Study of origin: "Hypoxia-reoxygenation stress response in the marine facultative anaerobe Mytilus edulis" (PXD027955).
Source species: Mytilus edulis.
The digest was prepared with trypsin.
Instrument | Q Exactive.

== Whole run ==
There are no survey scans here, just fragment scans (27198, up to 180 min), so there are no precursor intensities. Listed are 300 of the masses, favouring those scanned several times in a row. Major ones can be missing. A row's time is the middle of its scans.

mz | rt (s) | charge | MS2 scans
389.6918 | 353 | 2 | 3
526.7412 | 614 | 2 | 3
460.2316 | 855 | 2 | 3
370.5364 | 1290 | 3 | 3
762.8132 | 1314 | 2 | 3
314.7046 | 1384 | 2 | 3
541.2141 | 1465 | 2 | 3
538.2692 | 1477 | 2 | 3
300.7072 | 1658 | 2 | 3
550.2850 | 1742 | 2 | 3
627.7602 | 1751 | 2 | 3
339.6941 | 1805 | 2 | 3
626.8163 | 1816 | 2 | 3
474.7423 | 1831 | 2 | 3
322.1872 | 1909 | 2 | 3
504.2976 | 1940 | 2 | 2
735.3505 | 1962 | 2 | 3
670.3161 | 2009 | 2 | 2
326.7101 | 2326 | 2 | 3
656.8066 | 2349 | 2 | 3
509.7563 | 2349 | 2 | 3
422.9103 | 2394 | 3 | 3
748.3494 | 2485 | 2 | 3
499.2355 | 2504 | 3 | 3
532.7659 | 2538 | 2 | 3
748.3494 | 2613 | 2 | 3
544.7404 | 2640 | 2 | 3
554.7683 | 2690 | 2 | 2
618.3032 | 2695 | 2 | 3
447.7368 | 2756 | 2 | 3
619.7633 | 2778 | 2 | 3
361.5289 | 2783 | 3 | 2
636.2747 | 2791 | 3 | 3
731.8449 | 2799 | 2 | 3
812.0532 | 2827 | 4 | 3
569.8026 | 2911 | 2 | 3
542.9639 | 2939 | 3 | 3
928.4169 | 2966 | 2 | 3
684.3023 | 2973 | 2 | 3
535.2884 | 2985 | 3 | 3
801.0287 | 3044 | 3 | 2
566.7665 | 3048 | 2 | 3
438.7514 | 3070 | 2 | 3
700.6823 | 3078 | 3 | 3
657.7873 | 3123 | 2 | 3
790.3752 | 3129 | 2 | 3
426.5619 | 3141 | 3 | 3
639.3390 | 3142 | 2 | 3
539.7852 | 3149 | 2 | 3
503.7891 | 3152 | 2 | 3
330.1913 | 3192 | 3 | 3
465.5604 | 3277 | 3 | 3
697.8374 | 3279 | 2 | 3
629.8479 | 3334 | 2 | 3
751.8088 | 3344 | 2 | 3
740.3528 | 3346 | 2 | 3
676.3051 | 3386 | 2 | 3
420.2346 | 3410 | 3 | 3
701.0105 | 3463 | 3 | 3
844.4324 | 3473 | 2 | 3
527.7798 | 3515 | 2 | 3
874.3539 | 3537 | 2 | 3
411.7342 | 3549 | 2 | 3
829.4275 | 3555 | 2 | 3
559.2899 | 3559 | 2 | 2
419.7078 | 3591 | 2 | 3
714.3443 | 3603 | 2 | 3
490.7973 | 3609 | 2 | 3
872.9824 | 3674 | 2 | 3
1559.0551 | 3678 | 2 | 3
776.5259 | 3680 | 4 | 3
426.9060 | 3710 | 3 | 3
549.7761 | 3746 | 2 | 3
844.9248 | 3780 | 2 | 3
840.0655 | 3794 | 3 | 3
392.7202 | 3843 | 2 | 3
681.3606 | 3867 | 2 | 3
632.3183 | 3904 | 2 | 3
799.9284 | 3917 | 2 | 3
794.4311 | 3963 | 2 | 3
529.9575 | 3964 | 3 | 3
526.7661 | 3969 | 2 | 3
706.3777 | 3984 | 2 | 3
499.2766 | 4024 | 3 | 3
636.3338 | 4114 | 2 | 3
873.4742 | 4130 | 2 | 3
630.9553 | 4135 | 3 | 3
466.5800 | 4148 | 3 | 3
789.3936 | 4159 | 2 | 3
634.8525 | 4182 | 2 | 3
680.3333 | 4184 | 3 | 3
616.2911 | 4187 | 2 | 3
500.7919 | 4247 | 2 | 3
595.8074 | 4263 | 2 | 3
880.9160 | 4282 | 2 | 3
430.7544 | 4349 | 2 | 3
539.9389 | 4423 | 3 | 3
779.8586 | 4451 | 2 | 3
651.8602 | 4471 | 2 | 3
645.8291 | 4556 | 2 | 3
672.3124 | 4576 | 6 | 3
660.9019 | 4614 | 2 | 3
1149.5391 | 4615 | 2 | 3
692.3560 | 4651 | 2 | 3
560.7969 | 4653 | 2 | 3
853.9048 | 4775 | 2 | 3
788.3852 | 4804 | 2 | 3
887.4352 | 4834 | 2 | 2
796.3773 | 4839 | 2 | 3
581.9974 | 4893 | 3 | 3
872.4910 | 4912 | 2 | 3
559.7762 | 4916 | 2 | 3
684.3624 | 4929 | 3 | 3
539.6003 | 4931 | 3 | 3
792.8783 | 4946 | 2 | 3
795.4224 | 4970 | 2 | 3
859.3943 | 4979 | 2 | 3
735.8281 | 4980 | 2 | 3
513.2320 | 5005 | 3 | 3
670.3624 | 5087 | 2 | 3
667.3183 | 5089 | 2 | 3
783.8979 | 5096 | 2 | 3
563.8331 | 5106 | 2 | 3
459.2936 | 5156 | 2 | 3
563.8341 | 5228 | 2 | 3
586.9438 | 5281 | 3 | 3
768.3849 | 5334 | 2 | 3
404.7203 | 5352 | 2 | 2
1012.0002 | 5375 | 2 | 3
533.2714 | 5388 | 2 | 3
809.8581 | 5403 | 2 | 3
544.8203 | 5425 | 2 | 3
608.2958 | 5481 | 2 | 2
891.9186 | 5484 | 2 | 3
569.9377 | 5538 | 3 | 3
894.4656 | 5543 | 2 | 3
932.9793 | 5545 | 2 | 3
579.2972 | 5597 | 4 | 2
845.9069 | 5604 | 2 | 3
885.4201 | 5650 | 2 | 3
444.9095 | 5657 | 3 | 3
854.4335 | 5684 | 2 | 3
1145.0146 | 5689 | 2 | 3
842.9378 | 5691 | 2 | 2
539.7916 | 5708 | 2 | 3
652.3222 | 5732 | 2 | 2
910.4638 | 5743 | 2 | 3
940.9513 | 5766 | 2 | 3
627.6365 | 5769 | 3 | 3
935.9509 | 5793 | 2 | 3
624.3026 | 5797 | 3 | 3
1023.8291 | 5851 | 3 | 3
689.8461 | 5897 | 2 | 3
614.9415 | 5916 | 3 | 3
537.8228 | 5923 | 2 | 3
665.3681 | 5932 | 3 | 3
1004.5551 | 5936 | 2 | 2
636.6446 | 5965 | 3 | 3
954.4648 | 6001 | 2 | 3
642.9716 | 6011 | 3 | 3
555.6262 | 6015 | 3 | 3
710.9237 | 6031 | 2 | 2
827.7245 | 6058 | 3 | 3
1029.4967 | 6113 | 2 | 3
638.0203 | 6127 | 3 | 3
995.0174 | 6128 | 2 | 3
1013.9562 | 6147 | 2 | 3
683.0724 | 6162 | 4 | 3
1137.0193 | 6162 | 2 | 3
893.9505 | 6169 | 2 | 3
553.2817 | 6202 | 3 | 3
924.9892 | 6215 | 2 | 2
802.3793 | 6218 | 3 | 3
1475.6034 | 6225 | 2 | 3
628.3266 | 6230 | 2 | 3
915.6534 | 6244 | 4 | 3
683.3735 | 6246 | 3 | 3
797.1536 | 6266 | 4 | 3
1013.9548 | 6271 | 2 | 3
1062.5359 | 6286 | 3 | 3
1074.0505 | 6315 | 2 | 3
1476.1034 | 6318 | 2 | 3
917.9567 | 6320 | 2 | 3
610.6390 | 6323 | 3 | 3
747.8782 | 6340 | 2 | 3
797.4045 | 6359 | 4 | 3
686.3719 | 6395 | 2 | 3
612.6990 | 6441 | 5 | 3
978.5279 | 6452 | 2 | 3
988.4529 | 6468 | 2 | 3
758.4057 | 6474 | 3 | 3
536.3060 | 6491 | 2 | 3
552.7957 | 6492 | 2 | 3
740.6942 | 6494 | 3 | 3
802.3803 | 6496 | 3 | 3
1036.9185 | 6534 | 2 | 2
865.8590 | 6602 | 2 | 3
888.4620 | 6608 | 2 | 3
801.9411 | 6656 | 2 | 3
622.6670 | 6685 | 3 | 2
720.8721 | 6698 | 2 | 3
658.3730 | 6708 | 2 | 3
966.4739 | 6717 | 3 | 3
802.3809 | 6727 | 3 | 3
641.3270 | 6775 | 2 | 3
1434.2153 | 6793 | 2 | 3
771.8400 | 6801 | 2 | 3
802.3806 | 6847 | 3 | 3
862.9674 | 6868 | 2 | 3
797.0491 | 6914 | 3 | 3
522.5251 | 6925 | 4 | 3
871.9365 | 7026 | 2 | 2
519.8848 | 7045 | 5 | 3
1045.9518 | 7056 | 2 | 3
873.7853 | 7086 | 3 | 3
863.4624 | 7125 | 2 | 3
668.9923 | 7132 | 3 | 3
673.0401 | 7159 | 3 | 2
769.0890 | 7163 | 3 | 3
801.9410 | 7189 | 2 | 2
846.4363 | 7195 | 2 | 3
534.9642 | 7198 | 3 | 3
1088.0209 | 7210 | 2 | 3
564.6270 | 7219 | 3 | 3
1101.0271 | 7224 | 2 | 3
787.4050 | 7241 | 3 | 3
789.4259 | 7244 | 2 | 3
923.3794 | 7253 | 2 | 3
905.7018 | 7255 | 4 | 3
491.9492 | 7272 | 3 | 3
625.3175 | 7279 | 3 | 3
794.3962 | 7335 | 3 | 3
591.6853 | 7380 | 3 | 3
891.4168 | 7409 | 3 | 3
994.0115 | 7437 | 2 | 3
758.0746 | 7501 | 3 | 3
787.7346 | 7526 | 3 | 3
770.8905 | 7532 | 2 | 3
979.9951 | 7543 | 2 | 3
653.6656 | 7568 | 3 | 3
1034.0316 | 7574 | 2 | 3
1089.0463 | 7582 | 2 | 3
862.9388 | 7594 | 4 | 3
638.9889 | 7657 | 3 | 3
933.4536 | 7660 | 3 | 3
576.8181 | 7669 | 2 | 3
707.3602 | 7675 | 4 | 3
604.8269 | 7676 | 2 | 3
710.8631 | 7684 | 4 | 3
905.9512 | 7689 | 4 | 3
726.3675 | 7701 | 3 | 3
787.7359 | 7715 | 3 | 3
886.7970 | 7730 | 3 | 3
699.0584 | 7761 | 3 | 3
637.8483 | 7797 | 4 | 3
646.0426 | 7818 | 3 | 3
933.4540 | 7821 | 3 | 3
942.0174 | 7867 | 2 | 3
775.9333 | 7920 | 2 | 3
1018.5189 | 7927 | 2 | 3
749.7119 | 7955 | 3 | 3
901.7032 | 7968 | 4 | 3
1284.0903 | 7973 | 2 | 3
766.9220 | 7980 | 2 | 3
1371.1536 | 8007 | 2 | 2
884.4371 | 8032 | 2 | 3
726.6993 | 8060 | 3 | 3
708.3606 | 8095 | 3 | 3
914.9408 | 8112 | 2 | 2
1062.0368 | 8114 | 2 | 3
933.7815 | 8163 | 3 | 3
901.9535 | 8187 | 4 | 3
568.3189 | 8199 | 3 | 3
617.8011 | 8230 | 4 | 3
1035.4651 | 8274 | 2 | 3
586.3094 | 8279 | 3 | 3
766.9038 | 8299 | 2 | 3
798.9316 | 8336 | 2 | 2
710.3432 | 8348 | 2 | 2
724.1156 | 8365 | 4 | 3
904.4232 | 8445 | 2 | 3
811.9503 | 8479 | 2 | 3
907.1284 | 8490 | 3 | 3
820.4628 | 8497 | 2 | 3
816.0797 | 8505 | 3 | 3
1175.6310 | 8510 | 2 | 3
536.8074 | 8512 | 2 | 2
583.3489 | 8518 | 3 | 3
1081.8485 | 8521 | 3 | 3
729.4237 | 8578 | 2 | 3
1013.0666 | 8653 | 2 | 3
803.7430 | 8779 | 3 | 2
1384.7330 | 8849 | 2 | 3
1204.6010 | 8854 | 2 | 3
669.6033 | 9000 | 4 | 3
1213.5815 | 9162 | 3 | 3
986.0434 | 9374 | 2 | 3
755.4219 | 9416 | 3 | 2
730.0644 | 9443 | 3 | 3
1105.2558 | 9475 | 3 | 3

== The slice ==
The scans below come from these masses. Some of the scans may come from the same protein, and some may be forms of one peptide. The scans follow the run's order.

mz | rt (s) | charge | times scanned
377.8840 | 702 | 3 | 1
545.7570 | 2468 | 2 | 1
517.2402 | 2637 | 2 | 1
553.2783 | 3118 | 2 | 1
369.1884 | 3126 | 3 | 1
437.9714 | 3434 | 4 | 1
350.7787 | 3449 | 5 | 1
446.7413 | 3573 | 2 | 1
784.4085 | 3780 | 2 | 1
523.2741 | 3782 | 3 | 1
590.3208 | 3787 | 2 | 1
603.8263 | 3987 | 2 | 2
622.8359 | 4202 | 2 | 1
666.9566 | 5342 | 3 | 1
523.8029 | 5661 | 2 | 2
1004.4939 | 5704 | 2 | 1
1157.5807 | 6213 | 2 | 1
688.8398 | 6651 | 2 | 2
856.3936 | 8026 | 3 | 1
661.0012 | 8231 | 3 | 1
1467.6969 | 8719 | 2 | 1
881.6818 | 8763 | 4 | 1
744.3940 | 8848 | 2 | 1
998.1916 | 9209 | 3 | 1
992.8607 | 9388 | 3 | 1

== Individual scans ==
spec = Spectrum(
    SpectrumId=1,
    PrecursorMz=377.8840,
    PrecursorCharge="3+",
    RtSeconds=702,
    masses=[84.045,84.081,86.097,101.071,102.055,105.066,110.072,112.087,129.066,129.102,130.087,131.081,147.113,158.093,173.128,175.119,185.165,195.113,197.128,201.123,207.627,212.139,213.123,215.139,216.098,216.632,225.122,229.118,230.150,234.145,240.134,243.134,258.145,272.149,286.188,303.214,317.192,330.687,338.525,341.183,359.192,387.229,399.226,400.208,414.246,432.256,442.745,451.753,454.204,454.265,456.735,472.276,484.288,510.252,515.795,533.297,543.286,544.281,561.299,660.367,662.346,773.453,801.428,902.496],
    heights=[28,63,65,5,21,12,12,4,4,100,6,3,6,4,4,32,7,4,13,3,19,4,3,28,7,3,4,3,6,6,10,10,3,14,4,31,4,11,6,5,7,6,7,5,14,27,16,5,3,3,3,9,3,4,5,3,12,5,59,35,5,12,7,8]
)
Marked peaks: y1 +R at 175.12, y2 +K at 303.21, y3 +E at 432.26, y3²⁺ at 216.63, y4 +E at 561.30, y5 +V at 660.37, y5²⁺ at 330.69, y6 +L at 773.45, y6²⁺ at 387.23, y7 +E at 902.50, y7²⁺ at 451.75, y8²⁺ +K at 515.80, b2 +TK at 230.15, b3 +E at 359.19, b4 +L at 472.28, y1-NH3 at 158.09, y2-NH3 at 286.19, y3-H2O at 414.25, y3-H2O²⁺ at 207.63, y4-H2O at 543.29, y4-H2O²⁺ at 272.15, y7-H2O²⁺ at 442.75, b2-H2O at 212.14, b2-NH3 at 213.12, b3-H2O at 341.18, b4-H2O at 454.27, VE-CO internal at 201.12, EL-CO internal at 215.14, EL-H2O internal at 225.12, VE internal at 229.12, KE-H2O internal at 240.13, EL internal at 243.13, KE internal at 258.15, imm. E-H2O at 84.05, imm. K-NH3 at 84.08, imm. L/I at 86.10, imm. E at 102.06, imm. R-NH3 at 112.09
Suggested sequence: TKELVEEKR
How sure: near certain, 99%
Competing matches: none found
From: Guanylate cyclase (MEDL_20073, A0A8S3RGD5)

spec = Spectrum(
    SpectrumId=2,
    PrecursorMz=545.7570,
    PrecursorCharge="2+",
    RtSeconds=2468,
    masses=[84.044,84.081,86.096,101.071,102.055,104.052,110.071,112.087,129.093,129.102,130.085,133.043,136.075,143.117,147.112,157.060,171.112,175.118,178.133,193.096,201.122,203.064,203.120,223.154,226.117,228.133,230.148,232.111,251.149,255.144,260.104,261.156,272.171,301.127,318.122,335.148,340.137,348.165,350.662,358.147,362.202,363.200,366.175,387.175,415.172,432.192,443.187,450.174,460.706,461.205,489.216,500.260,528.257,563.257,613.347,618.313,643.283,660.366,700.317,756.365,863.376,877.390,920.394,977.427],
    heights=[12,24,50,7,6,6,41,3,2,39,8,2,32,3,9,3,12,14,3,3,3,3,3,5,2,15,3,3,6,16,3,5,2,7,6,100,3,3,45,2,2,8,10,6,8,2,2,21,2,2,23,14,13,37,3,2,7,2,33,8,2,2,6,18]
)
Marked peaks: y1 +R at 175.12, y2 +C(cam) at 335.15, y3 +D at 450.17, y4 +L at 563.26, y5 +H at 700.32, y5²⁺ at 350.66, y6 +Y at 863.38, y6²⁺ at 432.19, y7 +G at 920.39, y7²⁺ at 460.71, y8 +G at 977.43, y8²⁺ at 489.22, b2 +LG at 171.11, b3 +G at 228.13, b5 +YH at 528.26, b7 +LD at 756.37, y2-NH3 at 318.12, a2 at 143.12, a5 at 500.26, HL-CO internal at 223.15, HL internal at 251.15, YH internal at 301.13, GYH internal at 358.15, HLD internal at 366.18, GGYH internal at 415.17, imm. L/I at 86.10, imm. H at 110.07, imm. R-NH3 at 112.09, imm. C(cam) at 133.04, imm. Y at 136.08
Suggested sequence: LGGYHLDC(cam)R
How sure: near certain, 99%
Competing matches: none found
From: Guanylate cyclase (MEDL_20073, A0A8S3RGD5)

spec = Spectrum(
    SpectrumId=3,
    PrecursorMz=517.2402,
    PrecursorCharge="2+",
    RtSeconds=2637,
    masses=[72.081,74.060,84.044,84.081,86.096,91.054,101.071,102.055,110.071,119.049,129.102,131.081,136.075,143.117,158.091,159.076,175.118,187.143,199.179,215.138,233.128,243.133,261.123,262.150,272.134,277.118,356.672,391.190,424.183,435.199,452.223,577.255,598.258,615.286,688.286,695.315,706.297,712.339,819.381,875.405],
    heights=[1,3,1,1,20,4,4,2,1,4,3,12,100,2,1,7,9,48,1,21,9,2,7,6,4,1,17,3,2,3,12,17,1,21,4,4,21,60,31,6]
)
Marked peaks: y1 +R at 175.12, y3 +YN at 452.22, y4 +Y at 615.29, y5 +P at 712.34, y5²⁺ at 356.67, y6 +Y at 875.41, b2 +SA at 159.08, y1-NH3 at 158.09, y2-NH3 at 272.13, y3-NH3 at 435.20, y4-NH3 at 598.26, y5-NH3 at 695.32, a2 at 131.08, YP-CO internal at 233.13, YP internal at 261.12, YPY internal at 424.18, imm. Y at 136.08
Suggested sequence: SAYPYYNR
How sure: near certain, 99%
Competing matches: none found
From: Guanylate cyclase (MEDL_20073, A0A8S3RGD5)
Apparently also in the isolation window: TLLEGEESR [z=2] - b2 at 215.14, y2 at 262.15, y3 at 391.19, y5 at 577.26, y6 at 706.30, y7 at 819.38

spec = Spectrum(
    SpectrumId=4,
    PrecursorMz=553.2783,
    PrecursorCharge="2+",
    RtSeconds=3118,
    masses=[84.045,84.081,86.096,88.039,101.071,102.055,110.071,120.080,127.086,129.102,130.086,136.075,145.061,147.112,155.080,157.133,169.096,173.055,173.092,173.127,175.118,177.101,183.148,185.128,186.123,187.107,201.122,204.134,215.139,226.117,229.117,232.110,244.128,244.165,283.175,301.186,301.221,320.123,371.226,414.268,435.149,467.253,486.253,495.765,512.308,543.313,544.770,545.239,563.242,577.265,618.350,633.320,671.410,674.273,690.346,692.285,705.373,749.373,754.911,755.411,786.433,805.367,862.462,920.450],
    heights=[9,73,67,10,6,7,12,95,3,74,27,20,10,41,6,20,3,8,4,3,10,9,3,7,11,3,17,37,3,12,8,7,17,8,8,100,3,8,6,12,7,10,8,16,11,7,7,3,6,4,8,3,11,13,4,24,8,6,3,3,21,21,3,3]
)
Marked peaks: y1 +K at 147.11, y2 +G at 204.13, y3 +P at 301.19, y4 +L at 414.27, y5 +E at 543.31, y6 +K at 671.41, y7 +D at 786.43, y8²⁺ +F at 467.25, y9²⁺ +G at 495.77, b2 +DG at 173.06, b3 +F at 320.12, b4 +D at 435.15, b5 +K at 563.24, b6 +E at 692.29, b7 +L at 805.37, y1-H2O at 129.10, y1-NH3 at 130.09, y2-H2O at 186.12, y2-NH3 at 187.11, y3-H2O at 283.18, b5-H2O at 545.24, b6-H2O at 674.27, a1 at 88.04, a2 at 145.06, precursor-NH3²⁺ at 544.77, PG-CO internal at 127.09, PG internal at 155.08, DK internal at 244.13, KEL internal at 371.23, DKEL internal at 486.25, imm. E-H2O at 84.05, imm. K-NH3 at 84.08, imm. L/I at 86.10, imm. E at 102.06, imm. F at 120.08
Suggested sequence: DGFDKELPGK
How sure: near certain, 99%
Competing matches: none found
From: Guanylate cyclase (MEDL_20073, A0A8S3RGD5)

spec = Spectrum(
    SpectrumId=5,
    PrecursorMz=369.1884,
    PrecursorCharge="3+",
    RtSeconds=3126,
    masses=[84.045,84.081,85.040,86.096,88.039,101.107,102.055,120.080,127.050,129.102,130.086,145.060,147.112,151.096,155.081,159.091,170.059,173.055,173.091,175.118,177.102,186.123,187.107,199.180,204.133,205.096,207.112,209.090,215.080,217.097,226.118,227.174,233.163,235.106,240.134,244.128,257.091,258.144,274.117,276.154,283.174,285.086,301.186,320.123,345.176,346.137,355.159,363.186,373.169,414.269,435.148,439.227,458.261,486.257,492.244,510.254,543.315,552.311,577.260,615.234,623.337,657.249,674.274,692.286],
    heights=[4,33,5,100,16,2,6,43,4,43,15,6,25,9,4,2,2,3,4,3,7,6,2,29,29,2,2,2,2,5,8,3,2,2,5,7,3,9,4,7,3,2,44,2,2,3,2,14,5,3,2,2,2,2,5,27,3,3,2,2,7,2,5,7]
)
Same neutral mass as scan 4, in a different charge state and at about the same time. Recurring here: that scan's b3, b4, b6, y1, y2, y3, y4 and y5.
Marked peaks: y1 +K at 147.11, y2 +G at 204.13, y3 +P at 301.19, y3²⁺ at 151.10, y4 +L at 414.27, y5 +E at 543.32, b2 +DG at 173.06, b3 +F at 320.12, b4 +D at 435.15, b6 +KE at 692.29, y1-H2O at 129.10, y1-NH3 at 130.09, y2-H2O at 186.12, y2-NH3 at 187.11, y3-H2O at 283.17, b6-H2O at 674.27, a1 at 88.04, a2 at 145.06, precursor-H2O³⁺ at 363.19, PG internal at 155.08, GF-CO internal at 177.10, GF internal at 205.10, KE-H2O internal at 240.13, DK internal at 244.13, KE internal at 258.14, DKE-H2O internal at 355.16, DKE internal at 373.17, DKEL internal at 486.26, imm. E-H2O at 84.05, imm. K-NH3 at 84.08, imm. L/I at 86.10, imm. K at 101.11, imm. E at 102.06, imm. F at 120.08
Suggested sequence: DGFDKELPGK
How sure: near certain, 99%
Competing matches: none found
From: Guanylate cyclase (MEDL_20073, A0A8S3RGD5)

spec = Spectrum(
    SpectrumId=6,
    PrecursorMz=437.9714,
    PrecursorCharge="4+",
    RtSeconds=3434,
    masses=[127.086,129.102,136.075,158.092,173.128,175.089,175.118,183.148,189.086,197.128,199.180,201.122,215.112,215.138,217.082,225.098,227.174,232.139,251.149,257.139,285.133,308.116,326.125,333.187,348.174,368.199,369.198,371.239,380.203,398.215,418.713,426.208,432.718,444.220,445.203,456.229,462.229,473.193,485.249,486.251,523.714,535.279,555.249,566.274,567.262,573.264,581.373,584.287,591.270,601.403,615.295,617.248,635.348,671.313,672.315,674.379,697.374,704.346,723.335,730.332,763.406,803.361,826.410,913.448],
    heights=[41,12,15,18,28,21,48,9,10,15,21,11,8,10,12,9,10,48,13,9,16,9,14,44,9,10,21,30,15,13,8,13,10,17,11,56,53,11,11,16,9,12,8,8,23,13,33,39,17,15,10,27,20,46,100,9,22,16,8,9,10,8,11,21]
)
Marked peaks: y1 +R at 175.12, y2 +G at 232.14, y3 +H at 369.20, y4 +S at 456.23, y5 +Q at 584.29, y6 +I at 697.37, y7 +E at 826.41, y8 +S at 913.45, b3 +GMH at 326.13, b4 +F at 473.19, b6 +LH at 723.34, b7²⁺ +L at 418.71, b8²⁺ +S at 462.23, y1-NH3 at 158.09, y2-NH3 at 215.11, y5-H2O at 566.27, y5-NH3 at 567.26, b3-H2O at 308.12, a4 at 445.20, HFL internal at 398.22, HFLH internal at 535.28
Suggested sequence: GMHFLHLSEIQSHGR
How sure: near certain, 99%
Competing matches: none found
From: Guanylate cyclase (MEDL_20073, A0A8S3RGD5)

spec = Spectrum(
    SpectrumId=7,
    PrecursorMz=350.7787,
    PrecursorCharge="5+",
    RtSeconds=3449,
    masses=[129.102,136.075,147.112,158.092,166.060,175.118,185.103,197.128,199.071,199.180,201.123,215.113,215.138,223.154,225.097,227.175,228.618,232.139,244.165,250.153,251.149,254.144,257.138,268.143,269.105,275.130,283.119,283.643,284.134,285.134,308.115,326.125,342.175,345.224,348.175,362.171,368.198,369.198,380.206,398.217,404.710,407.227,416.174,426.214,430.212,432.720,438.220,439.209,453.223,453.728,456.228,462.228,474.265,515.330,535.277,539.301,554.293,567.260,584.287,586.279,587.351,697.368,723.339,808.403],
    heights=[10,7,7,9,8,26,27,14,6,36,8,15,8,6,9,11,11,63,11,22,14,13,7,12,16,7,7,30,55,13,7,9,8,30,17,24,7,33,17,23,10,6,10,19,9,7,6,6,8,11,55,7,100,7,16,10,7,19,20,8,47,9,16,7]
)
Marked peaks: y1 +R at 175.12, y2 +G at 232.14, y3 +H at 369.20, y3²⁺ at 185.10, y4 +S at 456.23, y4²⁺ at 228.62, y5 +Q at 584.29, y6 +I at 697.37, b3 +GMH at 326.13, b5 +FL at 586.28, b6 +H at 723.34, b6²⁺ at 362.17, b8²⁺ +LS at 462.23, y1-NH3 at 158.09, y2-NH3 at 215.11, y4-H2O at 438.22, y5-NH3 at 567.26, y5-H2O²⁺ at 283.64, y5-NH3²⁺ at 284.13, y7-H2O at 808.40, b3-H2O at 308.12, b8-H2O²⁺ at 453.22, LS internal at 201.12, LH-CO internal at 223.15, SH internal at 225.10, LH internal at 251.15, HF-CO internal at 257.14, MH internal at 269.11, HF internal at 285.13, HFL internal at 398.22, MHF internal at 416.17, HFLH internal at 535.28, b8-H2O²⁺ 13C at 453.73
Suggested sequence: GMHFLHLSEIQSHGR picked at isotope +1
How sure: near certain, 99%
Competing matches: none found
From: Guanylate cyclase (MEDL_20073, A0A8S3RGD5)

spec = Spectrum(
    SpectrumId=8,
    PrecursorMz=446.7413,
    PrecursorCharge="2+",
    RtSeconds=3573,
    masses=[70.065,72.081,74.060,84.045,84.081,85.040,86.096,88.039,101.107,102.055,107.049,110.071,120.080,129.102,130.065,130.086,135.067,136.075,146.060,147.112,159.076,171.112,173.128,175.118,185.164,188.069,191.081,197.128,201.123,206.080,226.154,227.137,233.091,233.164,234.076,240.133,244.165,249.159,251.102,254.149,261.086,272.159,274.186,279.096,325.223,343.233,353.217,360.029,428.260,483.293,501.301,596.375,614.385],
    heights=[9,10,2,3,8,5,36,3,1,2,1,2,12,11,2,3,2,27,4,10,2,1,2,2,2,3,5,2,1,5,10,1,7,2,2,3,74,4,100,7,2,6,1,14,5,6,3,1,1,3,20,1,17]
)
Marked peaks: y1 +K at 147.11, y2 +P at 244.17, y3 +V at 343.23, y5 +GT at 501.30, y6 +L at 614.39, b2 +DY at 279.10, y1-H2O at 129.10, y1-NH3 at 130.09, y2-H2O at 226.15, y2-NH3 at 227.14, y3-H2O at 325.22, y5-H2O at 483.29, y6-H2O at 596.38, b2-H2O at 261.09, a1 at 88.04, a2 at 251.10, GT internal at 159.08, LG internal at 171.11, TV-CO internal at 173.13, VP internal at 197.13, TV internal at 201.12, LGT-H2O internal at 254.15, LGT internal at 272.16, imm. P at 70.07, imm. V at 72.08, imm. T at 74.06, imm. K-NH3 at 84.08, imm. L/I at 86.10, imm. K at 101.11, imm. Y at 136.08
Suggested sequence: DYLGTVPK
How sure: near certain, 99%
Competing matches: none found
From: Guanylate cyclase (MEDL_20073, A0A8S3RGD5)

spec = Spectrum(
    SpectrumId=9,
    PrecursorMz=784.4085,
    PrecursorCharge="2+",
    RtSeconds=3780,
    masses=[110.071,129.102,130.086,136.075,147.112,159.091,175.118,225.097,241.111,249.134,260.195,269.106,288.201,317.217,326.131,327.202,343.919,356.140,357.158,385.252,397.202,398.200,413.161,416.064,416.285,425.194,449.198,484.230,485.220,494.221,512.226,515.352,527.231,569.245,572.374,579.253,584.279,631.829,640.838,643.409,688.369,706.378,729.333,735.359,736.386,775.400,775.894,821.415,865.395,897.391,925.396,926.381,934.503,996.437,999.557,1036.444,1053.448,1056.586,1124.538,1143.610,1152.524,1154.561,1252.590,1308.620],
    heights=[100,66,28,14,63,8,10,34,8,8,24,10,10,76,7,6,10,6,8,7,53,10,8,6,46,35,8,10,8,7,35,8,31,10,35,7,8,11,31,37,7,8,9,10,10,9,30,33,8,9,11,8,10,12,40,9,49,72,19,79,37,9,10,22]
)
Marked peaks: y1 +K at 147.11, y2 +L at 260.20, y3 +G at 317.22, y4 +V at 416.29, y5 +V at 515.35, y6 +G at 572.37, y7 +A at 643.41, y10 +PC(cam)V at 999.56, y11 +G at 1056.59, y12 +S at 1143.61, y13²⁺ +H at 640.84, b4 at 425.19, b5 +S at 512.23, b6 +G at 569.25, b9 +PC(cam)V at 925.40, b10 +A at 996.44, b11 +G at 1053.45, b11²⁺ at 527.23, b12 +V at 1152.52, b14 +VG at 1308.62, y1-NH3 at 130.09, y13-H2O²⁺ at 631.83, b5-H2O at 494.22, a2 at 129.10, a4 at 397.20, a5 at 484.23, precursor-H2O²⁺ at 775.40, precursor-NH3²⁺ at 775.89, HS internal at 225.10, MH-CO internal at 241.11, MH internal at 269.11, VAGV internal at 327.20, PC(cam)V internal at 357.16, PC(cam)VAGV internal at 584.28, imm. H at 110.07
Suggested sequence: VGMHSGPC(cam)VAGVVGLK
How sure: near certain, 99%
Competing matches: none found
From: Guanylate cyclase (MEDL_20073, A0A8S3RGD5)

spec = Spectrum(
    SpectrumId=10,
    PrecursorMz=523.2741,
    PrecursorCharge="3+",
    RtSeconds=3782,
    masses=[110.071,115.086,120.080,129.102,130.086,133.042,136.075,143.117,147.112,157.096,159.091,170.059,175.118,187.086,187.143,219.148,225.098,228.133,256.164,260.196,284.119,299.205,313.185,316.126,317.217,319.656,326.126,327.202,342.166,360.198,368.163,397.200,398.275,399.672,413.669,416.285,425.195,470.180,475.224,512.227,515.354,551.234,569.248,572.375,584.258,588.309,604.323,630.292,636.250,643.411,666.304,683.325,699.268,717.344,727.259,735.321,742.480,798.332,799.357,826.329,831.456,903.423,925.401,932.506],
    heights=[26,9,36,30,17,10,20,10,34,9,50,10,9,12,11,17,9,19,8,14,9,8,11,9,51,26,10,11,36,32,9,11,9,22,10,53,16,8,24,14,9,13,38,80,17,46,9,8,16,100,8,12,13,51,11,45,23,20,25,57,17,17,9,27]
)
Same neutral mass as scan 9, at another charge and at about the same time. The peaks in common include scan 9's b9, y1, y2, y3, y4, y5, y6 and y7.
Marked peaks: y1 +K at 147.11, y2 +L at 260.20, y3 +G at 317.22, y4 +V at 416.29, y5 +V at 515.35, y6 +G at 572.38, y7 +A at 643.41, y8 +V at 742.48, b2 +VG at 157.10, b4 +MH at 425.20, b5 +S at 512.23, b6 +G at 569.25, b7 +P at 666.30, b8 +C(cam) at 826.33, b8²⁺ at 413.67, b9 +V at 925.40, y1-NH3 at 130.09, y3-H2O at 299.21, y4-H2O at 398.28, b6-H2O at 551.23, a2 at 129.10, a4 at 397.20, a8 at 798.33, HS internal at 225.10, VAG internal at 228.13, GVV internal at 256.16, GVVG internal at 313.19, GMH internal at 326.13, VAGV internal at 327.20, imm. H at 110.07, imm. C(cam) at 133.04
Suggested sequence: VGMHSGPC(cam)VAGVVGLK
How sure: near certain, 99%
Competing matches: none found
From: Guanylate cyclase (MEDL_20073, A0A8S3RGD5)

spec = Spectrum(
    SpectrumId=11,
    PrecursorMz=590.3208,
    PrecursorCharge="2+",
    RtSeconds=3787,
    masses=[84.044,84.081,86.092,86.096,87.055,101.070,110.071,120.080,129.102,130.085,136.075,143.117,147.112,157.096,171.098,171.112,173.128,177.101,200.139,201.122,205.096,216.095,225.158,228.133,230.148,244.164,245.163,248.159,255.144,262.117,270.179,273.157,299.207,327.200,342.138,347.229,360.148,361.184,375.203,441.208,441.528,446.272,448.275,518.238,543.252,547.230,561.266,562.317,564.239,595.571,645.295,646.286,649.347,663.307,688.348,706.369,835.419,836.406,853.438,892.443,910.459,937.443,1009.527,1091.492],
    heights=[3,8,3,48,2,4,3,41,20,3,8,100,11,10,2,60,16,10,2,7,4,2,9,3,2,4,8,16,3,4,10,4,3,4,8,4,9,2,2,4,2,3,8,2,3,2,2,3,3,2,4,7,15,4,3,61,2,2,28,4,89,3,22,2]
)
Marked peaks: y1 +K at 147.11, y2 +T at 248.16, y3 +V at 347.23, y4 +T at 448.28, y5 +N at 562.32, y6 +S at 649.35, y7 +G at 706.37, y8 +F at 853.44, y9 +G at 910.46, y10 +V at 1009.53, b2 +GI at 171.11, b3 +V at 270.18, b4 +G at 327.20, y1-H2O at 129.10, y1-NH3 at 130.09, y2-H2O at 230.15, y8-H2O at 835.42, y8-NH3 at 836.41, y9-H2O at 892.44, a2 at 143.12, a4 at 299.21, VG internal at 157.10, TV-CO internal at 173.13, GF-CO internal at 177.10, TV internal at 201.12, GF internal at 205.10, NT internal at 216.10, GFG internal at 262.12, GSNT internal at 360.15, VGFG internal at 361.18, imm. K-NH3 at 84.08, imm. L/I at 86.10, imm. N at 87.06, imm. F at 120.08
Suggested sequence: GIVGFGSNTVTK
How sure: near certain, 99%
Competing matches: none found
From: Guanylate cyclase (MEDL_20073, A0A8S3RGD5)

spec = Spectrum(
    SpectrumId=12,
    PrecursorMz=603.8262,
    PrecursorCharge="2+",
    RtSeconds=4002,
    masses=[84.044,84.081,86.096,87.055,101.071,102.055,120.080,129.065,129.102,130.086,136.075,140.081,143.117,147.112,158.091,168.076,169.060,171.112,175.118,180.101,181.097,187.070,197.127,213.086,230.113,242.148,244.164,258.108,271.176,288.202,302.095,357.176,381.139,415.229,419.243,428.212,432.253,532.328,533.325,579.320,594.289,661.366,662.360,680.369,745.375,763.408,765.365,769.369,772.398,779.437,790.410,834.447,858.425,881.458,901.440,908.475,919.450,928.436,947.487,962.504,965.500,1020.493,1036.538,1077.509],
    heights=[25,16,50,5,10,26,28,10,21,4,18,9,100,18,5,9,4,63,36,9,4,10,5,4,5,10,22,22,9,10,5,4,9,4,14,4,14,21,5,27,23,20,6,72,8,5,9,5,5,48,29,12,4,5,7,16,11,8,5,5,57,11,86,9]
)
Marked peaks: y1 +R at 175.12, y4 +TGV at 432.25, y5 +F at 579.32, y6 +T at 680.37, y7 +V at 779.44, y8 +E at 908.48, y9 +G at 965.50, y10 +A at 1036.54, b2 +AV at 171.11, b3 +A at 242.15, b5 +GE at 428.21, y1-NH3 at 158.09, y4-NH3 at 415.23, y6-H2O at 662.36, y9-H2O at 947.49, b9-H2O at 858.43, a2 at 143.12, AG-CO internal at 101.07, AG internal at 129.07, GE-H2O internal at 169.06, GE internal at 187.07, AGE internal at 258.11, VAGE internal at 357.18, imm. E-H2O at 84.04, imm. E at 102.06, imm. F at 120.08
Suggested sequence: AVAGEVTFTGVR
How sure: near certain, 99%
Competing matches: none found
From: Guanylate cyclase (MEDL_20073, A0A8S3RGD5)

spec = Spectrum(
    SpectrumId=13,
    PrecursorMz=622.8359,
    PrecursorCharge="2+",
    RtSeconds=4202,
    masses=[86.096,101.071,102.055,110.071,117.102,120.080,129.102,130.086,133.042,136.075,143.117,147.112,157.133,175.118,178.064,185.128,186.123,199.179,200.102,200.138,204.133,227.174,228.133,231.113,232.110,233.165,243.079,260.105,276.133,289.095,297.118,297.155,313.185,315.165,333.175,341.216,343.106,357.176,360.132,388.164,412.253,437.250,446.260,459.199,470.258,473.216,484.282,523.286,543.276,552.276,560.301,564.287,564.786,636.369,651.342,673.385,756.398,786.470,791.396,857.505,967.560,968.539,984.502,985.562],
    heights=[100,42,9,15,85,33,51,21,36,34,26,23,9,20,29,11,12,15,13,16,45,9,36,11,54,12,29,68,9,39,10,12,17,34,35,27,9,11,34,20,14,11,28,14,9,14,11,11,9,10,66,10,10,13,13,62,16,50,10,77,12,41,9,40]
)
Marked peaks: y1 +K at 147.11, y2 +G at 204.13, y3 +E at 333.18, y4 +I at 446.26, y5 +N at 560.30, y6 +I at 673.39, y7 +L at 786.47, y8 +A at 857.51, y9 +Q at 985.56, b2 +VC(cam) at 260.11, b3 +Q at 388.16, b4 +A at 459.20, y1-H2O at 129.10, y1-NH3 at 130.09, y2-H2O at 186.12, y3-H2O at 315.17, y5-NH3 at 543.28, y9-H2O at 967.56, y9-NH3 at 968.54, y9-H2O²⁺ at 484.28, y10-NH3²⁺ at 564.79, a2 at 232.11, AL-CO internal at 157.13, AL internal at 185.13, LI-CO internal at 199.18, QA internal at 200.10, IN-CO internal at 200.14, LI internal at 227.17, IN internal at 228.13, C(cam)Q internal at 289.10, QAL internal at 313.19, LIN internal at 341.22, NIE internal at 357.18, C(cam)QA internal at 360.13, ALIN internal at 412.25, INIE internal at 470.26, C(cam)QAL internal at 473.22, imm. L/I at 86.10, imm. Q at 101.07, imm. E at 102.06, imm. C(cam) at 133.04
Suggested sequence: VC(cam)QALINIEGK
How sure: near certain, 99%
Competing matches: none found
From: Phosphatidylinositol-4,5-bisphosphate 4-phosphatase (MEDL_28257, A0A8S3RZQ3)

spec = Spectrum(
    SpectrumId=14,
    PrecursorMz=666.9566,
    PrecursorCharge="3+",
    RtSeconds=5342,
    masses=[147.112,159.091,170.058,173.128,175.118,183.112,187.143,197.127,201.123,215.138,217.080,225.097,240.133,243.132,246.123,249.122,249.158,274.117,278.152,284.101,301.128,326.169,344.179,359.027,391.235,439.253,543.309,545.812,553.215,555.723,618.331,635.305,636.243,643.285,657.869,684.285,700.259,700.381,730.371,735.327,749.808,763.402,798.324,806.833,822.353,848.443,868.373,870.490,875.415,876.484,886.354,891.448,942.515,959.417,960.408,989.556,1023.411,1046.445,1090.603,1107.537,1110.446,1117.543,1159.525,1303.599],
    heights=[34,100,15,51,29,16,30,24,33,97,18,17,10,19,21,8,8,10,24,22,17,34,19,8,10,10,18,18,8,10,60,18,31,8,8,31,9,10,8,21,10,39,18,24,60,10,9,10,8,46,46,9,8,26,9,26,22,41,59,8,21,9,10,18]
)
Marked peaks: y1 +R at 175.12, y4 +MSC(cam) at 553.22, y5 +M(ox) at 700.26, y7 +SV at 886.35, y8 +H at 1023.41, y9 +S at 1110.45, y9²⁺ at 555.72, y12²⁺ +GSL at 684.29, y13²⁺ +M at 749.81, y14²⁺ +N at 806.83, b2 +LS at 201.12, y6-CH4SO at 735.33, y7-CH4SO at 822.35, y9-CH4SO at 1046.45, y10-CH4SO at 1159.53, y14-NH3²⁺ at 798.32, b2-H2O at 183.11, b9-NH3 at 959.42, a2 at 173.13, imm. W at 159.09
Suggested sequence: LSWNMGSLSHSVM(ox)MSC(cam)R
How sure: very likely, 90%
Competing matches: LSWNMGSLSHSVMM(ox)SC(cam)R - long shot, 10%
Localization is not certain.
From: Guanylate cyclase (MEDL_20073, A0A8S3RGD5)

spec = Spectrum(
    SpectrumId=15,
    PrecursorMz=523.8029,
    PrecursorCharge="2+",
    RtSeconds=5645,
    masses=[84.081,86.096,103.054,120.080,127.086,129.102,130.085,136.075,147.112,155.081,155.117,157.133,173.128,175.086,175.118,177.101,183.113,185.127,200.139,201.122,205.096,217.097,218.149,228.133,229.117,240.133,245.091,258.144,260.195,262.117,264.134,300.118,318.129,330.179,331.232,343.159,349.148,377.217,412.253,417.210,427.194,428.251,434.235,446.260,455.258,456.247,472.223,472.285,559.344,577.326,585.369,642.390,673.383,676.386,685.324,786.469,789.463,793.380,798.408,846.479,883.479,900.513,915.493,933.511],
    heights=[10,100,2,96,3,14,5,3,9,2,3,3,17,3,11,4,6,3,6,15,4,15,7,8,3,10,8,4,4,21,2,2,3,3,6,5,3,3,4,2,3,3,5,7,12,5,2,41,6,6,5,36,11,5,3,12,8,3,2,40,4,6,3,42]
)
Marked peaks: y1 +R at 175.12, y4 +PSL at 472.29, y5 +L at 585.37, y6 +G at 642.39, y7 +F at 789.46, y8 +G at 846.48, y9 +S at 933.51, b2 +IS at 201.12, b3 +G at 258.14, y4-NH3 at 455.26, y9-H2O at 915.49, b2-H2O at 183.11, b3-H2O at 240.13, a2 at 173.13, GF-CO internal at 177.10, GF internal at 205.10, GFG internal at 262.12, SGFG internal at 349.15, imm. L/I at 86.10, imm. F at 120.08
Suggested sequence: ISGFGLPSLR
How sure: near certain, 99%
Competing matches: none found
From: Guanylate cyclase (MEDL_20073, A0A8S3RGD5)

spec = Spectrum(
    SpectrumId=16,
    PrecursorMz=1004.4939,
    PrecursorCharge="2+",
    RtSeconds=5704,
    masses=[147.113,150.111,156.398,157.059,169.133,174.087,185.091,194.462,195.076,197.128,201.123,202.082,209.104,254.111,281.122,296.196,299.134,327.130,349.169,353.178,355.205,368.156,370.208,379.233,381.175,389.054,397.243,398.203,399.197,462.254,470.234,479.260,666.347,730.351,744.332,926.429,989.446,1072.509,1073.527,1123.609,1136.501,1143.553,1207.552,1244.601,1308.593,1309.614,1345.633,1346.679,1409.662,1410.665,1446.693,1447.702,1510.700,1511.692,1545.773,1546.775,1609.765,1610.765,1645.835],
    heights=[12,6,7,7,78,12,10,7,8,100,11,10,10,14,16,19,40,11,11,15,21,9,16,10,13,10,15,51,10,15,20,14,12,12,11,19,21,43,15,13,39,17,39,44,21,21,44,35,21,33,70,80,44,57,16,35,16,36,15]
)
Marked peaks: y1 +K at 147.11, y3 +HA at 355.21, y4 +D at 470.23, y6 +M(ox)L at 730.35, y8 +MQ at 989.45, y9 +F at 1136.50, y10 +A at 1207.55, y11 +T at 1308.59, y12 +T at 1409.66, y13 +T at 1510.70, y14 +V at 1609.77, b2 +NS at 202.08, b3 +P at 299.13, b4 +V at 398.20, y2-NH3 at 201.12, y10-CH4SO at 1143.55, y11-CH4SO at 1244.60, y13-CH4SO at 1446.69, y14-CH4SO at 1545.77, b3-H2O at 281.12, b4-NH3 at 381.18, b5-H2O at 479.26, a2 at 174.09, a4 at 370.21, PVV internal at 296.20, PVVT internal at 397.24, y12 13C at 1410.67, y13-CH4SO 13C at 1447.70, y13 13C at 1511.69, y14-CH4SO 13C at 1546.78, y14 13C at 1610.77
Suggested sequence: NSPVVTTTAFMQM(ox)LDHAK picked at isotope +1
How sure: very likely, 95%
Competing matches: none found
From: Guanylate cyclase (MEDL_20073, A0A8S3RGD5)

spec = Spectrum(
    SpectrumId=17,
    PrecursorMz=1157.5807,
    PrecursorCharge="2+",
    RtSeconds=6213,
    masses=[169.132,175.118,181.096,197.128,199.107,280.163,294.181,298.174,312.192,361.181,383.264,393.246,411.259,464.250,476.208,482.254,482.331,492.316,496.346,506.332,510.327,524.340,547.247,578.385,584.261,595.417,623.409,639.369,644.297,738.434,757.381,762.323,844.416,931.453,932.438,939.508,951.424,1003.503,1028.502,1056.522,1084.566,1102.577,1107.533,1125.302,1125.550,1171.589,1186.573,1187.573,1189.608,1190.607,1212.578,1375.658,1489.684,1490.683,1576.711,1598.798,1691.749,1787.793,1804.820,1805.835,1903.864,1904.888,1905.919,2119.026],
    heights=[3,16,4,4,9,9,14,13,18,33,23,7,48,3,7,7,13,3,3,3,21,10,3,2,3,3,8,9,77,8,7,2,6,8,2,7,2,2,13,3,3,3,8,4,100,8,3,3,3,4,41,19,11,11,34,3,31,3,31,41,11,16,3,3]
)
Marked peaks: y1 +R at 175.12, y3 +AD at 361.18, y4 +D at 476.21, y5 +A at 547.25, y6 +P at 644.30, y7 +I at 757.38, y8 +S at 844.42, y9 +S at 931.45, y10 +P at 1028.50, y11 +P at 1125.55, y12 +S at 1212.58, y13 +Y at 1375.66, y14 +N at 1489.68, y15 +S at 1576.71, y16 +D at 1691.75, y17 +L at 1804.82, b2 +VP at 197.13, b3 +T at 298.17, b4 +L at 411.26, b5 +V at 510.33, b6 +L at 623.41, b7 +D at 738.43, b9 +SN at 939.51, b10 +Y at 1102.58, b11 +S at 1189.61, y11-H2O at 1107.53, y17-NH3 at 1787.79, b3-H2O at 280.16, b4-H2O at 393.25, b5-H2O at 492.32, b10-H2O at 1084.57, b11-H2O at 1171.59, a2 at 169.13, a4 at 383.26, a5 at 482.33, a6 at 595.42, PT-H2O internal at 181.10, PT internal at 199.11, PTL-H2O internal at 294.18, PTL internal at 312.19, PTLVL internal at 524.34, PTLVLD internal at 639.37, b11 13C at 1190.61, y14 13C at 1490.68, y17 13C at 1805.84
Suggested sequence: VPTLVLDSNYSPPSSIPADADR
How sure: near certain, 99%
Competing matches: none found
From: Guanylate cyclase (MEDL_20073, A0A8S3RGD5)

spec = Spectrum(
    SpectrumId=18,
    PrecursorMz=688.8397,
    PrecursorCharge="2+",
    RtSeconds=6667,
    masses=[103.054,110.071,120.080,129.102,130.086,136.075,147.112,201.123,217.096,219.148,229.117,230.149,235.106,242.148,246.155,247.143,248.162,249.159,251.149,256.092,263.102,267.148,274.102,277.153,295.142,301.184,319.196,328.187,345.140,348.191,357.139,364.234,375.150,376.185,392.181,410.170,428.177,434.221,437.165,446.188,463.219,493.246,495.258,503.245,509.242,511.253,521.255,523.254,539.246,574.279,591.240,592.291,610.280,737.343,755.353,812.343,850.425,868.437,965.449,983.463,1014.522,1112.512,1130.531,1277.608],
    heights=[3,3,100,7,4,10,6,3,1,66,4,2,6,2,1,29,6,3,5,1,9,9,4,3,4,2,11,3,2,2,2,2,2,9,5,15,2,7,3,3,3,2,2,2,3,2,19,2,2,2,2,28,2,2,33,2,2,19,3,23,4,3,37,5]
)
Marked peaks: y1 +K at 147.11, y2 +T at 248.16, y3 +A at 319.20, y4 +D at 434.22, y5 +S at 521.26, y6 +A at 592.29, y7 +Y at 755.35, y8 +L at 868.44, y9 +D at 983.46, y10 +F at 1130.53, y11 +F at 1277.61, b2 +VF at 247.14, b4 +FD at 509.24, y1-H2O at 129.10, y1-NH3 at 130.09, y2-H2O at 230.15, y3-H2O at 301.18, y5-H2O at 503.25, y6-H2O at 574.28, y7-H2O at 737.34, y8-H2O at 850.43, y9-H2O at 965.45, y10-H2O at 1112.51, a2 at 219.15, DL-CO internal at 201.12, DL internal at 229.12, YA internal at 235.11, LY-CO internal at 249.16, ASD-H2O internal at 256.09, FD internal at 263.10, FF-CO internal at 267.15, ASD internal at 274.10, LY internal at 277.15, FF internal at 295.14, ASDA internal at 345.14, LYA internal at 348.19, SDAT internal at 375.15, FDL internal at 376.19, DLY internal at 392.18, FFD internal at 410.17, YASD internal at 437.17, DLYA internal at 463.22, FFDL internal at 523.25, FDLY internal at 539.25, imm. F at 120.08, imm. Y at 136.08
Suggested sequence: VFFDLYASDATK
How sure: near certain, 99%
Competing matches: none found
From: Guanylate cyclase (MEDL_20073, A0A8S3RGD5)

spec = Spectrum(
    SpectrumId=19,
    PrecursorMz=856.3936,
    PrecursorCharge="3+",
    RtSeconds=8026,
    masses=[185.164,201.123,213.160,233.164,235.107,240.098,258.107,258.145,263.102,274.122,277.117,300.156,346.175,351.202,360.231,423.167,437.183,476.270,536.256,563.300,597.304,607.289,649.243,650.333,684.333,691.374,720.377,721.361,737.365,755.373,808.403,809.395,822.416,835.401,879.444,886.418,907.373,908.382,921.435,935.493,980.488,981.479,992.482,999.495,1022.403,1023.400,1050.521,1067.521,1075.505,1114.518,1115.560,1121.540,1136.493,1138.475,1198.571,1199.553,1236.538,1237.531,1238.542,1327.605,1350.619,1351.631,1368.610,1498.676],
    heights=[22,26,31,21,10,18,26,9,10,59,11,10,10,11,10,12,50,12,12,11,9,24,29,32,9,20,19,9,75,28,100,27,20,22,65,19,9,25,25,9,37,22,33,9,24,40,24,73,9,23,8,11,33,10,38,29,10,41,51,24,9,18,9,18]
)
Marked peaks: y3 +GFK at 351.20, y5 +M(ox)V at 597.30, y6 +S at 684.33, y7 +A at 755.37, y8 +M at 886.42, y9 +L at 999.50, y10 +D at 1114.52, y22²⁺ at 1198.57, b9 at 921.44, b10 +A at 992.48, y7-CH4SO at 691.37, y7-H2O at 737.37, y8-CH4SO at 822.42, y9-CH4SO at 935.49, y9-H2O at 981.48, y10-CH4SO at 1050.52, b11-H2O at 1075.51, b12-NH3 at 1236.54, AGE-H2O internal at 240.10, AGE internal at 258.11, GEL internal at 300.16
Suggested sequence: NGELHAGEIATC(cam)SLDLMASM(ox)VGFK
How sure: very likely, 90%
Competing matches: none found
From: Guanylate cyclase (MEDL_20073, A0A8S3RGD5)
Apparently also in the isolation window: LC(cam)YVALDFEQEMSTAASSSSLEK [z=3] - b2 at 274.12, b3 at 437.18, y4 at 476.27, y5 at 563.30, b5 at 607.29, y6 at 650.33, b6 at 720.38, y8 at 808.40, b7 at 835.40, y9 at 879.44, y10 at 980.49, y11 at 1067.52, y13 at 1327.61, b11 at 1368.61

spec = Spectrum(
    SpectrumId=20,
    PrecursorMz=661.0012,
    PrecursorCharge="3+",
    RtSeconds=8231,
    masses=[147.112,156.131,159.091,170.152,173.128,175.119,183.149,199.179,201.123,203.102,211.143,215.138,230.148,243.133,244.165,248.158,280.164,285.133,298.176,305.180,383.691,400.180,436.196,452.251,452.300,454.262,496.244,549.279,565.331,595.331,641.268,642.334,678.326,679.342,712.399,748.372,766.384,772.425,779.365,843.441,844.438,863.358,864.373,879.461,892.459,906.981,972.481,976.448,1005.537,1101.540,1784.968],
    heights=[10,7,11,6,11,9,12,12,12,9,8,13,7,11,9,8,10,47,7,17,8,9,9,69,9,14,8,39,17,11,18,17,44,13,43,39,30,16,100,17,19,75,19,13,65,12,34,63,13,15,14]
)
Marked peaks: y1 +R at 175.12, y3 +C(cam)T at 436.20, y4 +L at 549.28, y5 +E at 678.33, y6 +T at 779.37, y7 +L at 892.46, y8 +I at 1005.54, b8 at 863.36, b9 +I at 976.45, b6-H2O at 641.27
Suggested sequence: HGDVYSFGIILTELC(cam)TR
How sure: near certain, 99%
Competing matches: none found
From: Guanylate cyclase (MEDL_20073, A0A8S3RGD5)
Apparently also in the isolation window: FHPSPLSLEEMFLFGTK [z=3] - y1 at 147.11, y2 at 248.16, b2 at 285.13, y3 at 305.18, y4 at 452.25, y5 at 565.33, y6 at 712.40, b7 at 766.38, y7 at 843.44, y8 at 972.48

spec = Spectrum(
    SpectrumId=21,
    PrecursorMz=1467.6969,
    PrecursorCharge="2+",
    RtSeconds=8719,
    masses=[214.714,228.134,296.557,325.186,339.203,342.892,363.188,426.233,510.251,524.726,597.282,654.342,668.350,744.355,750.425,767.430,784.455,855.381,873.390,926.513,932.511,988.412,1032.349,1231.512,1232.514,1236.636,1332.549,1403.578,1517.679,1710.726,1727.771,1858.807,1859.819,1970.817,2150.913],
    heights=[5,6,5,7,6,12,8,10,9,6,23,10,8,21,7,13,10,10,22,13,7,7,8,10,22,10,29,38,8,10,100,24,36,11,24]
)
Marked peaks: y3 +SEK at 363.19, y4 +F at 510.25, y5 +S at 597.28, y6 +F at 744.36, y7 +E at 873.39, y8 +D at 988.41, y10 +NE at 1231.51, y11 +T at 1332.55, y12 +A at 1403.58, y15 +PNI at 1727.77, y16 +M at 1858.81, b8 at 784.46, y7-H2O at 855.38, y15-NH3 at 1710.73, b5-H2O at 426.23, b7-NH3 at 654.34, b8-NH3 at 767.43, LN internal at 228.13, PNI internal at 325.19, y10 13C at 1232.51, y16 13C at 1859.82
Suggested sequence: GVSSLLNLYQMPNIATNEDEFSFSEK picked at isotope +1
How sure: likely, 65%
Competing matches: GVSSLLNLYQ(deam)MPNIATNEDEFSFSEK - long shot, 25%
The extra dalton could be deamidation or an isotope peak.
From: Guanylate cyclase (MEDL_20073, A0A8S3RGD5)

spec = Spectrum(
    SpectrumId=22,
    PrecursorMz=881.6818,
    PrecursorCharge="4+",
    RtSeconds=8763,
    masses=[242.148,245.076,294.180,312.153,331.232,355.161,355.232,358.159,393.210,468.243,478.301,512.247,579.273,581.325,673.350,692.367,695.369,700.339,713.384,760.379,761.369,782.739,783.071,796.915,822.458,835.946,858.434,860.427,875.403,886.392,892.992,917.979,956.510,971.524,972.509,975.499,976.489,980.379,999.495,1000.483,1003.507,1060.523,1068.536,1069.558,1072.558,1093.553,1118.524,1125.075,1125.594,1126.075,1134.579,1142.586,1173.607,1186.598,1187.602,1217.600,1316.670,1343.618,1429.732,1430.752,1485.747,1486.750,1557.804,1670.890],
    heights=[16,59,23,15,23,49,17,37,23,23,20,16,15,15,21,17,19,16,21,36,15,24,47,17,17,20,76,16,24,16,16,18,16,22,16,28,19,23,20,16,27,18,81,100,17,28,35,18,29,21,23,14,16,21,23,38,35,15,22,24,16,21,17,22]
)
Marked peaks: y7 at 673.35, y8 +S at 760.38, y9 +D at 875.40, y10 +K at 1003.51, y11 +D at 1118.52, y12 +V at 1217.60, y13 +V at 1316.67, y14 +L at 1429.73, y15 +Q at 1557.80, y16 +L at 1670.89, y16²⁺ at 835.95, y18²⁺ +QI at 956.51, y20²⁺ +PE at 1069.56, y20³⁺ at 713.38, b9 at 980.38, y21-H2O²⁺ at 1125.08, y21-NH3²⁺ at 1125.59, PEQ internal at 355.16, QIL internal at 355.23, PEQI internal at 468.24, PEQIL internal at 581.33
Suggested sequence: EEPYSSETGYLEPEQILQLVVDKDSPTAGEAK picked at isotope +1
How sure: very likely, 90%
Competing matches: none found
From: Guanylate cyclase (MEDL_20073, A0A8S3RGD5)

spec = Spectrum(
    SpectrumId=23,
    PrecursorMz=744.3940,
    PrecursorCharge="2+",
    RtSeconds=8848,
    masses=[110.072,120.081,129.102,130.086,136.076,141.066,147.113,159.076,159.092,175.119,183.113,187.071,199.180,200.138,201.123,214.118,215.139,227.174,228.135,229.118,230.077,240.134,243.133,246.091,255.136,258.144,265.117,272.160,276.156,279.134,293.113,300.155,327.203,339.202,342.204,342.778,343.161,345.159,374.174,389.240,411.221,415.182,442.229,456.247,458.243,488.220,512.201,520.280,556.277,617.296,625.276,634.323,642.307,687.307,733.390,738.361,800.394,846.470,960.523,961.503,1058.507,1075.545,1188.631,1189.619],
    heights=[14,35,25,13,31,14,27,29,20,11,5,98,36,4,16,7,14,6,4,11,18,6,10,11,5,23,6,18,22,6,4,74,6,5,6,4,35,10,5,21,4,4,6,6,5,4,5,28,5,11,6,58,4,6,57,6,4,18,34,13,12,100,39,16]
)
Marked peaks: y1 +K at 147.11, y2 +E at 276.16, y3 +L at 389.24, y4 +M at 520.28, y5 +N at 634.32, y6 +V at 733.39, y7 +L at 846.47, y8 +N at 960.52, y9 +D at 1075.55, y10 +I at 1188.63, b2 +GE at 187.07, b3 +L at 300.16, b6 +IDN at 642.31, y1-H2O at 129.10, y1-NH3 at 130.09, y2-H2O at 258.14, y5-NH3 at 617.30, y9-NH3 at 1058.51, b6-NH3 at 625.28, b7-NH3 at 738.36, a2 at 159.08, a3 at 272.16, LI-CO internal at 199.18, NL-CO internal at 200.14, ID-CO internal at 201.12, VN internal at 214.12, EL-CO internal at 215.14, LI internal at 227.17, NL internal at 228.14, ID internal at 229.12, DN internal at 230.08, EL internal at 243.13, NM internal at 246.09, NLV internal at 327.20, LID internal at 342.20, IDN internal at 343.16, VNM internal at 345.16, MLE internal at 374.17, DNLV internal at 442.23, LIDN internal at 456.25, LVNM internal at 458.24, NMLE internal at 488.22
Suggested sequence: GELIDNLVNMLEK
How sure: near certain, 99%
Competing matches: none found
From: Guanylate cyclase (MEDL_20073, A0A8S3RGD5)

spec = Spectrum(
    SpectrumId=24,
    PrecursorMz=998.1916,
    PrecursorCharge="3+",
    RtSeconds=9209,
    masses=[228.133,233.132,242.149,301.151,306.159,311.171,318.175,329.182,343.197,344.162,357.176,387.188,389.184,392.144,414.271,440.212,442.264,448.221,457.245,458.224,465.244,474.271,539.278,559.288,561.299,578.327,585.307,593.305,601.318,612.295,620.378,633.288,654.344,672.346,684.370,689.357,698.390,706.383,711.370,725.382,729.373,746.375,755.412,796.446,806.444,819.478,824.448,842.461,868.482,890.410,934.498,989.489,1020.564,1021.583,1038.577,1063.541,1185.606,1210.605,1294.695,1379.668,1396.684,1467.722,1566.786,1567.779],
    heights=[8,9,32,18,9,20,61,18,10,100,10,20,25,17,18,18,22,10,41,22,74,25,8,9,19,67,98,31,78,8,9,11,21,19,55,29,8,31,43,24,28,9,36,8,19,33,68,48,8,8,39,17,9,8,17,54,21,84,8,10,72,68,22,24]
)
Marked peaks: y3 +NGK at 318.18, y4 +F at 465.24, y5 +L at 578.33, y6 +Q at 706.38, y7 +L at 819.48, y8 +D at 934.50, y9 +E at 1063.54, y10 +F at 1210.61, y11 +W at 1396.68, y12 +A at 1467.72, y13 +V at 1566.79, b4 at 329.18, b5 +I at 442.26, b8 +DAT at 729.37, b9 +L at 842.46, b11 +PV at 1038.58, b12 +M(ox) at 1185.61, y3-NH3 at 301.15, y4-NH3 at 448.22, y5-NH3 at 561.30, y6-NH3 at 689.36, y11-NH3 at 1379.67, b4-H2O at 311.17, b6-H2O at 539.28, b8-H2O at 711.37, b9-H2O at 824.45, b11-H2O at 1020.56, a5 at 414.27, QV internal at 228.13, LQ internal at 242.15, ATGI internal at 343.20, PVM(ox) internal at 344.16, DLQ internal at 357.18, TGID internal at 387.19, M(ox)LQ internal at 389.18, FED internal at 392.14, LPVM(ox) internal at 457.25, PVM(ox)LQ internal at 585.31, PVM(ox)LQV internal at 684.37, y13 13C at 1567.78
Suggested sequence: VATGIDATLPVM(ox)LQVAWFEDLQLFNGK
How sure: near certain, 99%
Competing matches: none found
From: Guanylate cyclase (MEDL_20073, A0A8S3RGD5)

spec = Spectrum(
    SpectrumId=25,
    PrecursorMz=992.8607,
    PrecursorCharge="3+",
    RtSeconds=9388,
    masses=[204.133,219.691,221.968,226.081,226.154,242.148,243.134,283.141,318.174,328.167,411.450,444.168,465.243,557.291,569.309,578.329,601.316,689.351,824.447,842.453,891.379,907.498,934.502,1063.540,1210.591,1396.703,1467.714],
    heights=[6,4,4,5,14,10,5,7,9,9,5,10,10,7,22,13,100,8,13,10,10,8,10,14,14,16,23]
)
Compared with scan 24, this peptide measures about 15.99 Da lighter. The peaks in common include that scan's y3, y4, y5, y8, y9, y10, y11 and y12.
Marked peaks: y2 +GK at 204.13, y3 +N at 318.17, y4 +F at 465.24, y5 +L at 578.33, y8 +DLQ at 934.50, y9 +E at 1063.54, y10 +F at 1210.59, y11 +W at 1396.70, y12 +A at 1467.71, b6 at 557.29, b9 +ATL at 842.45, y6-NH3 at 689.35, b9-H2O at 824.45, LQ internal at 242.15, PVM internal at 328.17, PVMLQ internal at 569.31
Suggested sequence: VATGIDATLPVMLQVAWFEDLQLFNGK
How sure: very likely, 90%
Competing matches: none found
From: Guanylate cyclase (MEDL_20073, A0A8S3RGD5)

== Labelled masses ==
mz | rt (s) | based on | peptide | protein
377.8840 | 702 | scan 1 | TKELVEEKR | Guanylate cyclase (A0A8S3RGD5)
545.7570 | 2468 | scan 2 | LGGYHLDC(cam)R | Guanylate cyclase (A0A8S3RGD5)
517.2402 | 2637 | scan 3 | SAYPYYNR | Guanylate cyclase (A0A8S3RGD5)
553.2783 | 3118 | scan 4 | DGFDKELPGK | Guanylate cyclase (A0A8S3RGD5)
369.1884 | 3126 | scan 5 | DGFDKELPGK | Guanylate cyclase (A0A8S3RGD5)
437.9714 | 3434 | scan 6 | GMHFLHLSEIQSHGR | Guanylate cyclase (A0A8S3RGD5)
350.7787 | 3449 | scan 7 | GMHFLHLSEIQSHGR picked at isotope +1 | Guanylate cyclase (A0A8S3RGD5)
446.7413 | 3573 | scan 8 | DYLGTVPK | Guanylate cyclase (A0A8S3RGD5)
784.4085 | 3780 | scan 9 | VGMHSGPC(cam)VAGVVGLK | Guanylate cyclase (A0A8S3RGD5)
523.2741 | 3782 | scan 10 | VGMHSGPC(cam)VAGVVGLK | Guanylate cyclase (A0A8S3RGD5)
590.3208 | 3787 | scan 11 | GIVGFGSNTVTK | Guanylate cyclase (A0A8S3RGD5)
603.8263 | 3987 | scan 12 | AVAGEVTFTGVR | Guanylate cyclase (A0A8S3RGD5)
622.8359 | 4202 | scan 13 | VC(cam)QALINIEGK | Phosphatidylinositol-4,5-bisphosphate 4-phosphatase (A0A8S3RZQ3)
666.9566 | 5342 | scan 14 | LSWNMGSLSHSVM(ox)MSC(cam)R (site uncertain) | Guanylate cyclase (A0A8S3RGD5)
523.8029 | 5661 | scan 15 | ISGFGLPSLR | Guanylate cyclase (A0A8S3RGD5)
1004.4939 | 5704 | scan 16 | NSPVVTTTAFMQM(ox)LDHAK picked at isotope +1 | Guanylate cyclase (A0A8S3RGD5)
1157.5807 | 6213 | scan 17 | VPTLVLDSNYSPPSSIPADADR | Guanylate cyclase (A0A8S3RGD5)
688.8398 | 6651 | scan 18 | VFFDLYASDATK | Guanylate cyclase (A0A8S3RGD5)
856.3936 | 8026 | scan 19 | NGELHAGEIATC(cam)SLDLMASM(ox)VGFK | Guanylate cyclase (A0A8S3RGD5)
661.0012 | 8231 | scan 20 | HGDVYSFGIILTELC(cam)TR | Guanylate cyclase (A0A8S3RGD5)
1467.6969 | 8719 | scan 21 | GVSSLLNLYQMPNIATNEDEFSFSEK picked at isotope +1 (uncertain) | Guanylate cyclase (A0A8S3RGD5)
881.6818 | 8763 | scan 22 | EEPYSSETGYLEPEQILQLVVDKDSPTAGEAK picked at isotope +1 | Guanylate cyclase (A0A8S3RGD5)
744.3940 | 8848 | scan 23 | GELIDNLVNMLEK | Guanylate cyclase (A0A8S3RGD5)
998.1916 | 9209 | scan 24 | VATGIDATLPVM(ox)LQVAWFEDLQLFNGK | Guanylate cyclase (A0A8S3RGD5)
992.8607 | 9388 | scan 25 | VATGIDATLPVMLQVAWFEDLQLFNGK | Guanylate cyclase (A0A8S3RGD5)

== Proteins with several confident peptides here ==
- Scans 1, 2, 3, 4, 5, 6, 7, 8, 9, 10, 11, 12, 14, 15, 16, 17, 18, 19, 20, 21, 22, 23, 24 and 25: 20 peptides of Guanylate cyclase (MEDL_20073, A0A8S3RGD5). These scans cover residues 38-59, 232-258, 292-303, 339-350, 470-487, 496-558, 715-722, 1172-1186, 1202-1211, 1256-1304, 1370-1382, 1395-1403, 1497-1520, 1533-1548, 1587-1595 and 1615-1624 of its 1636 residues.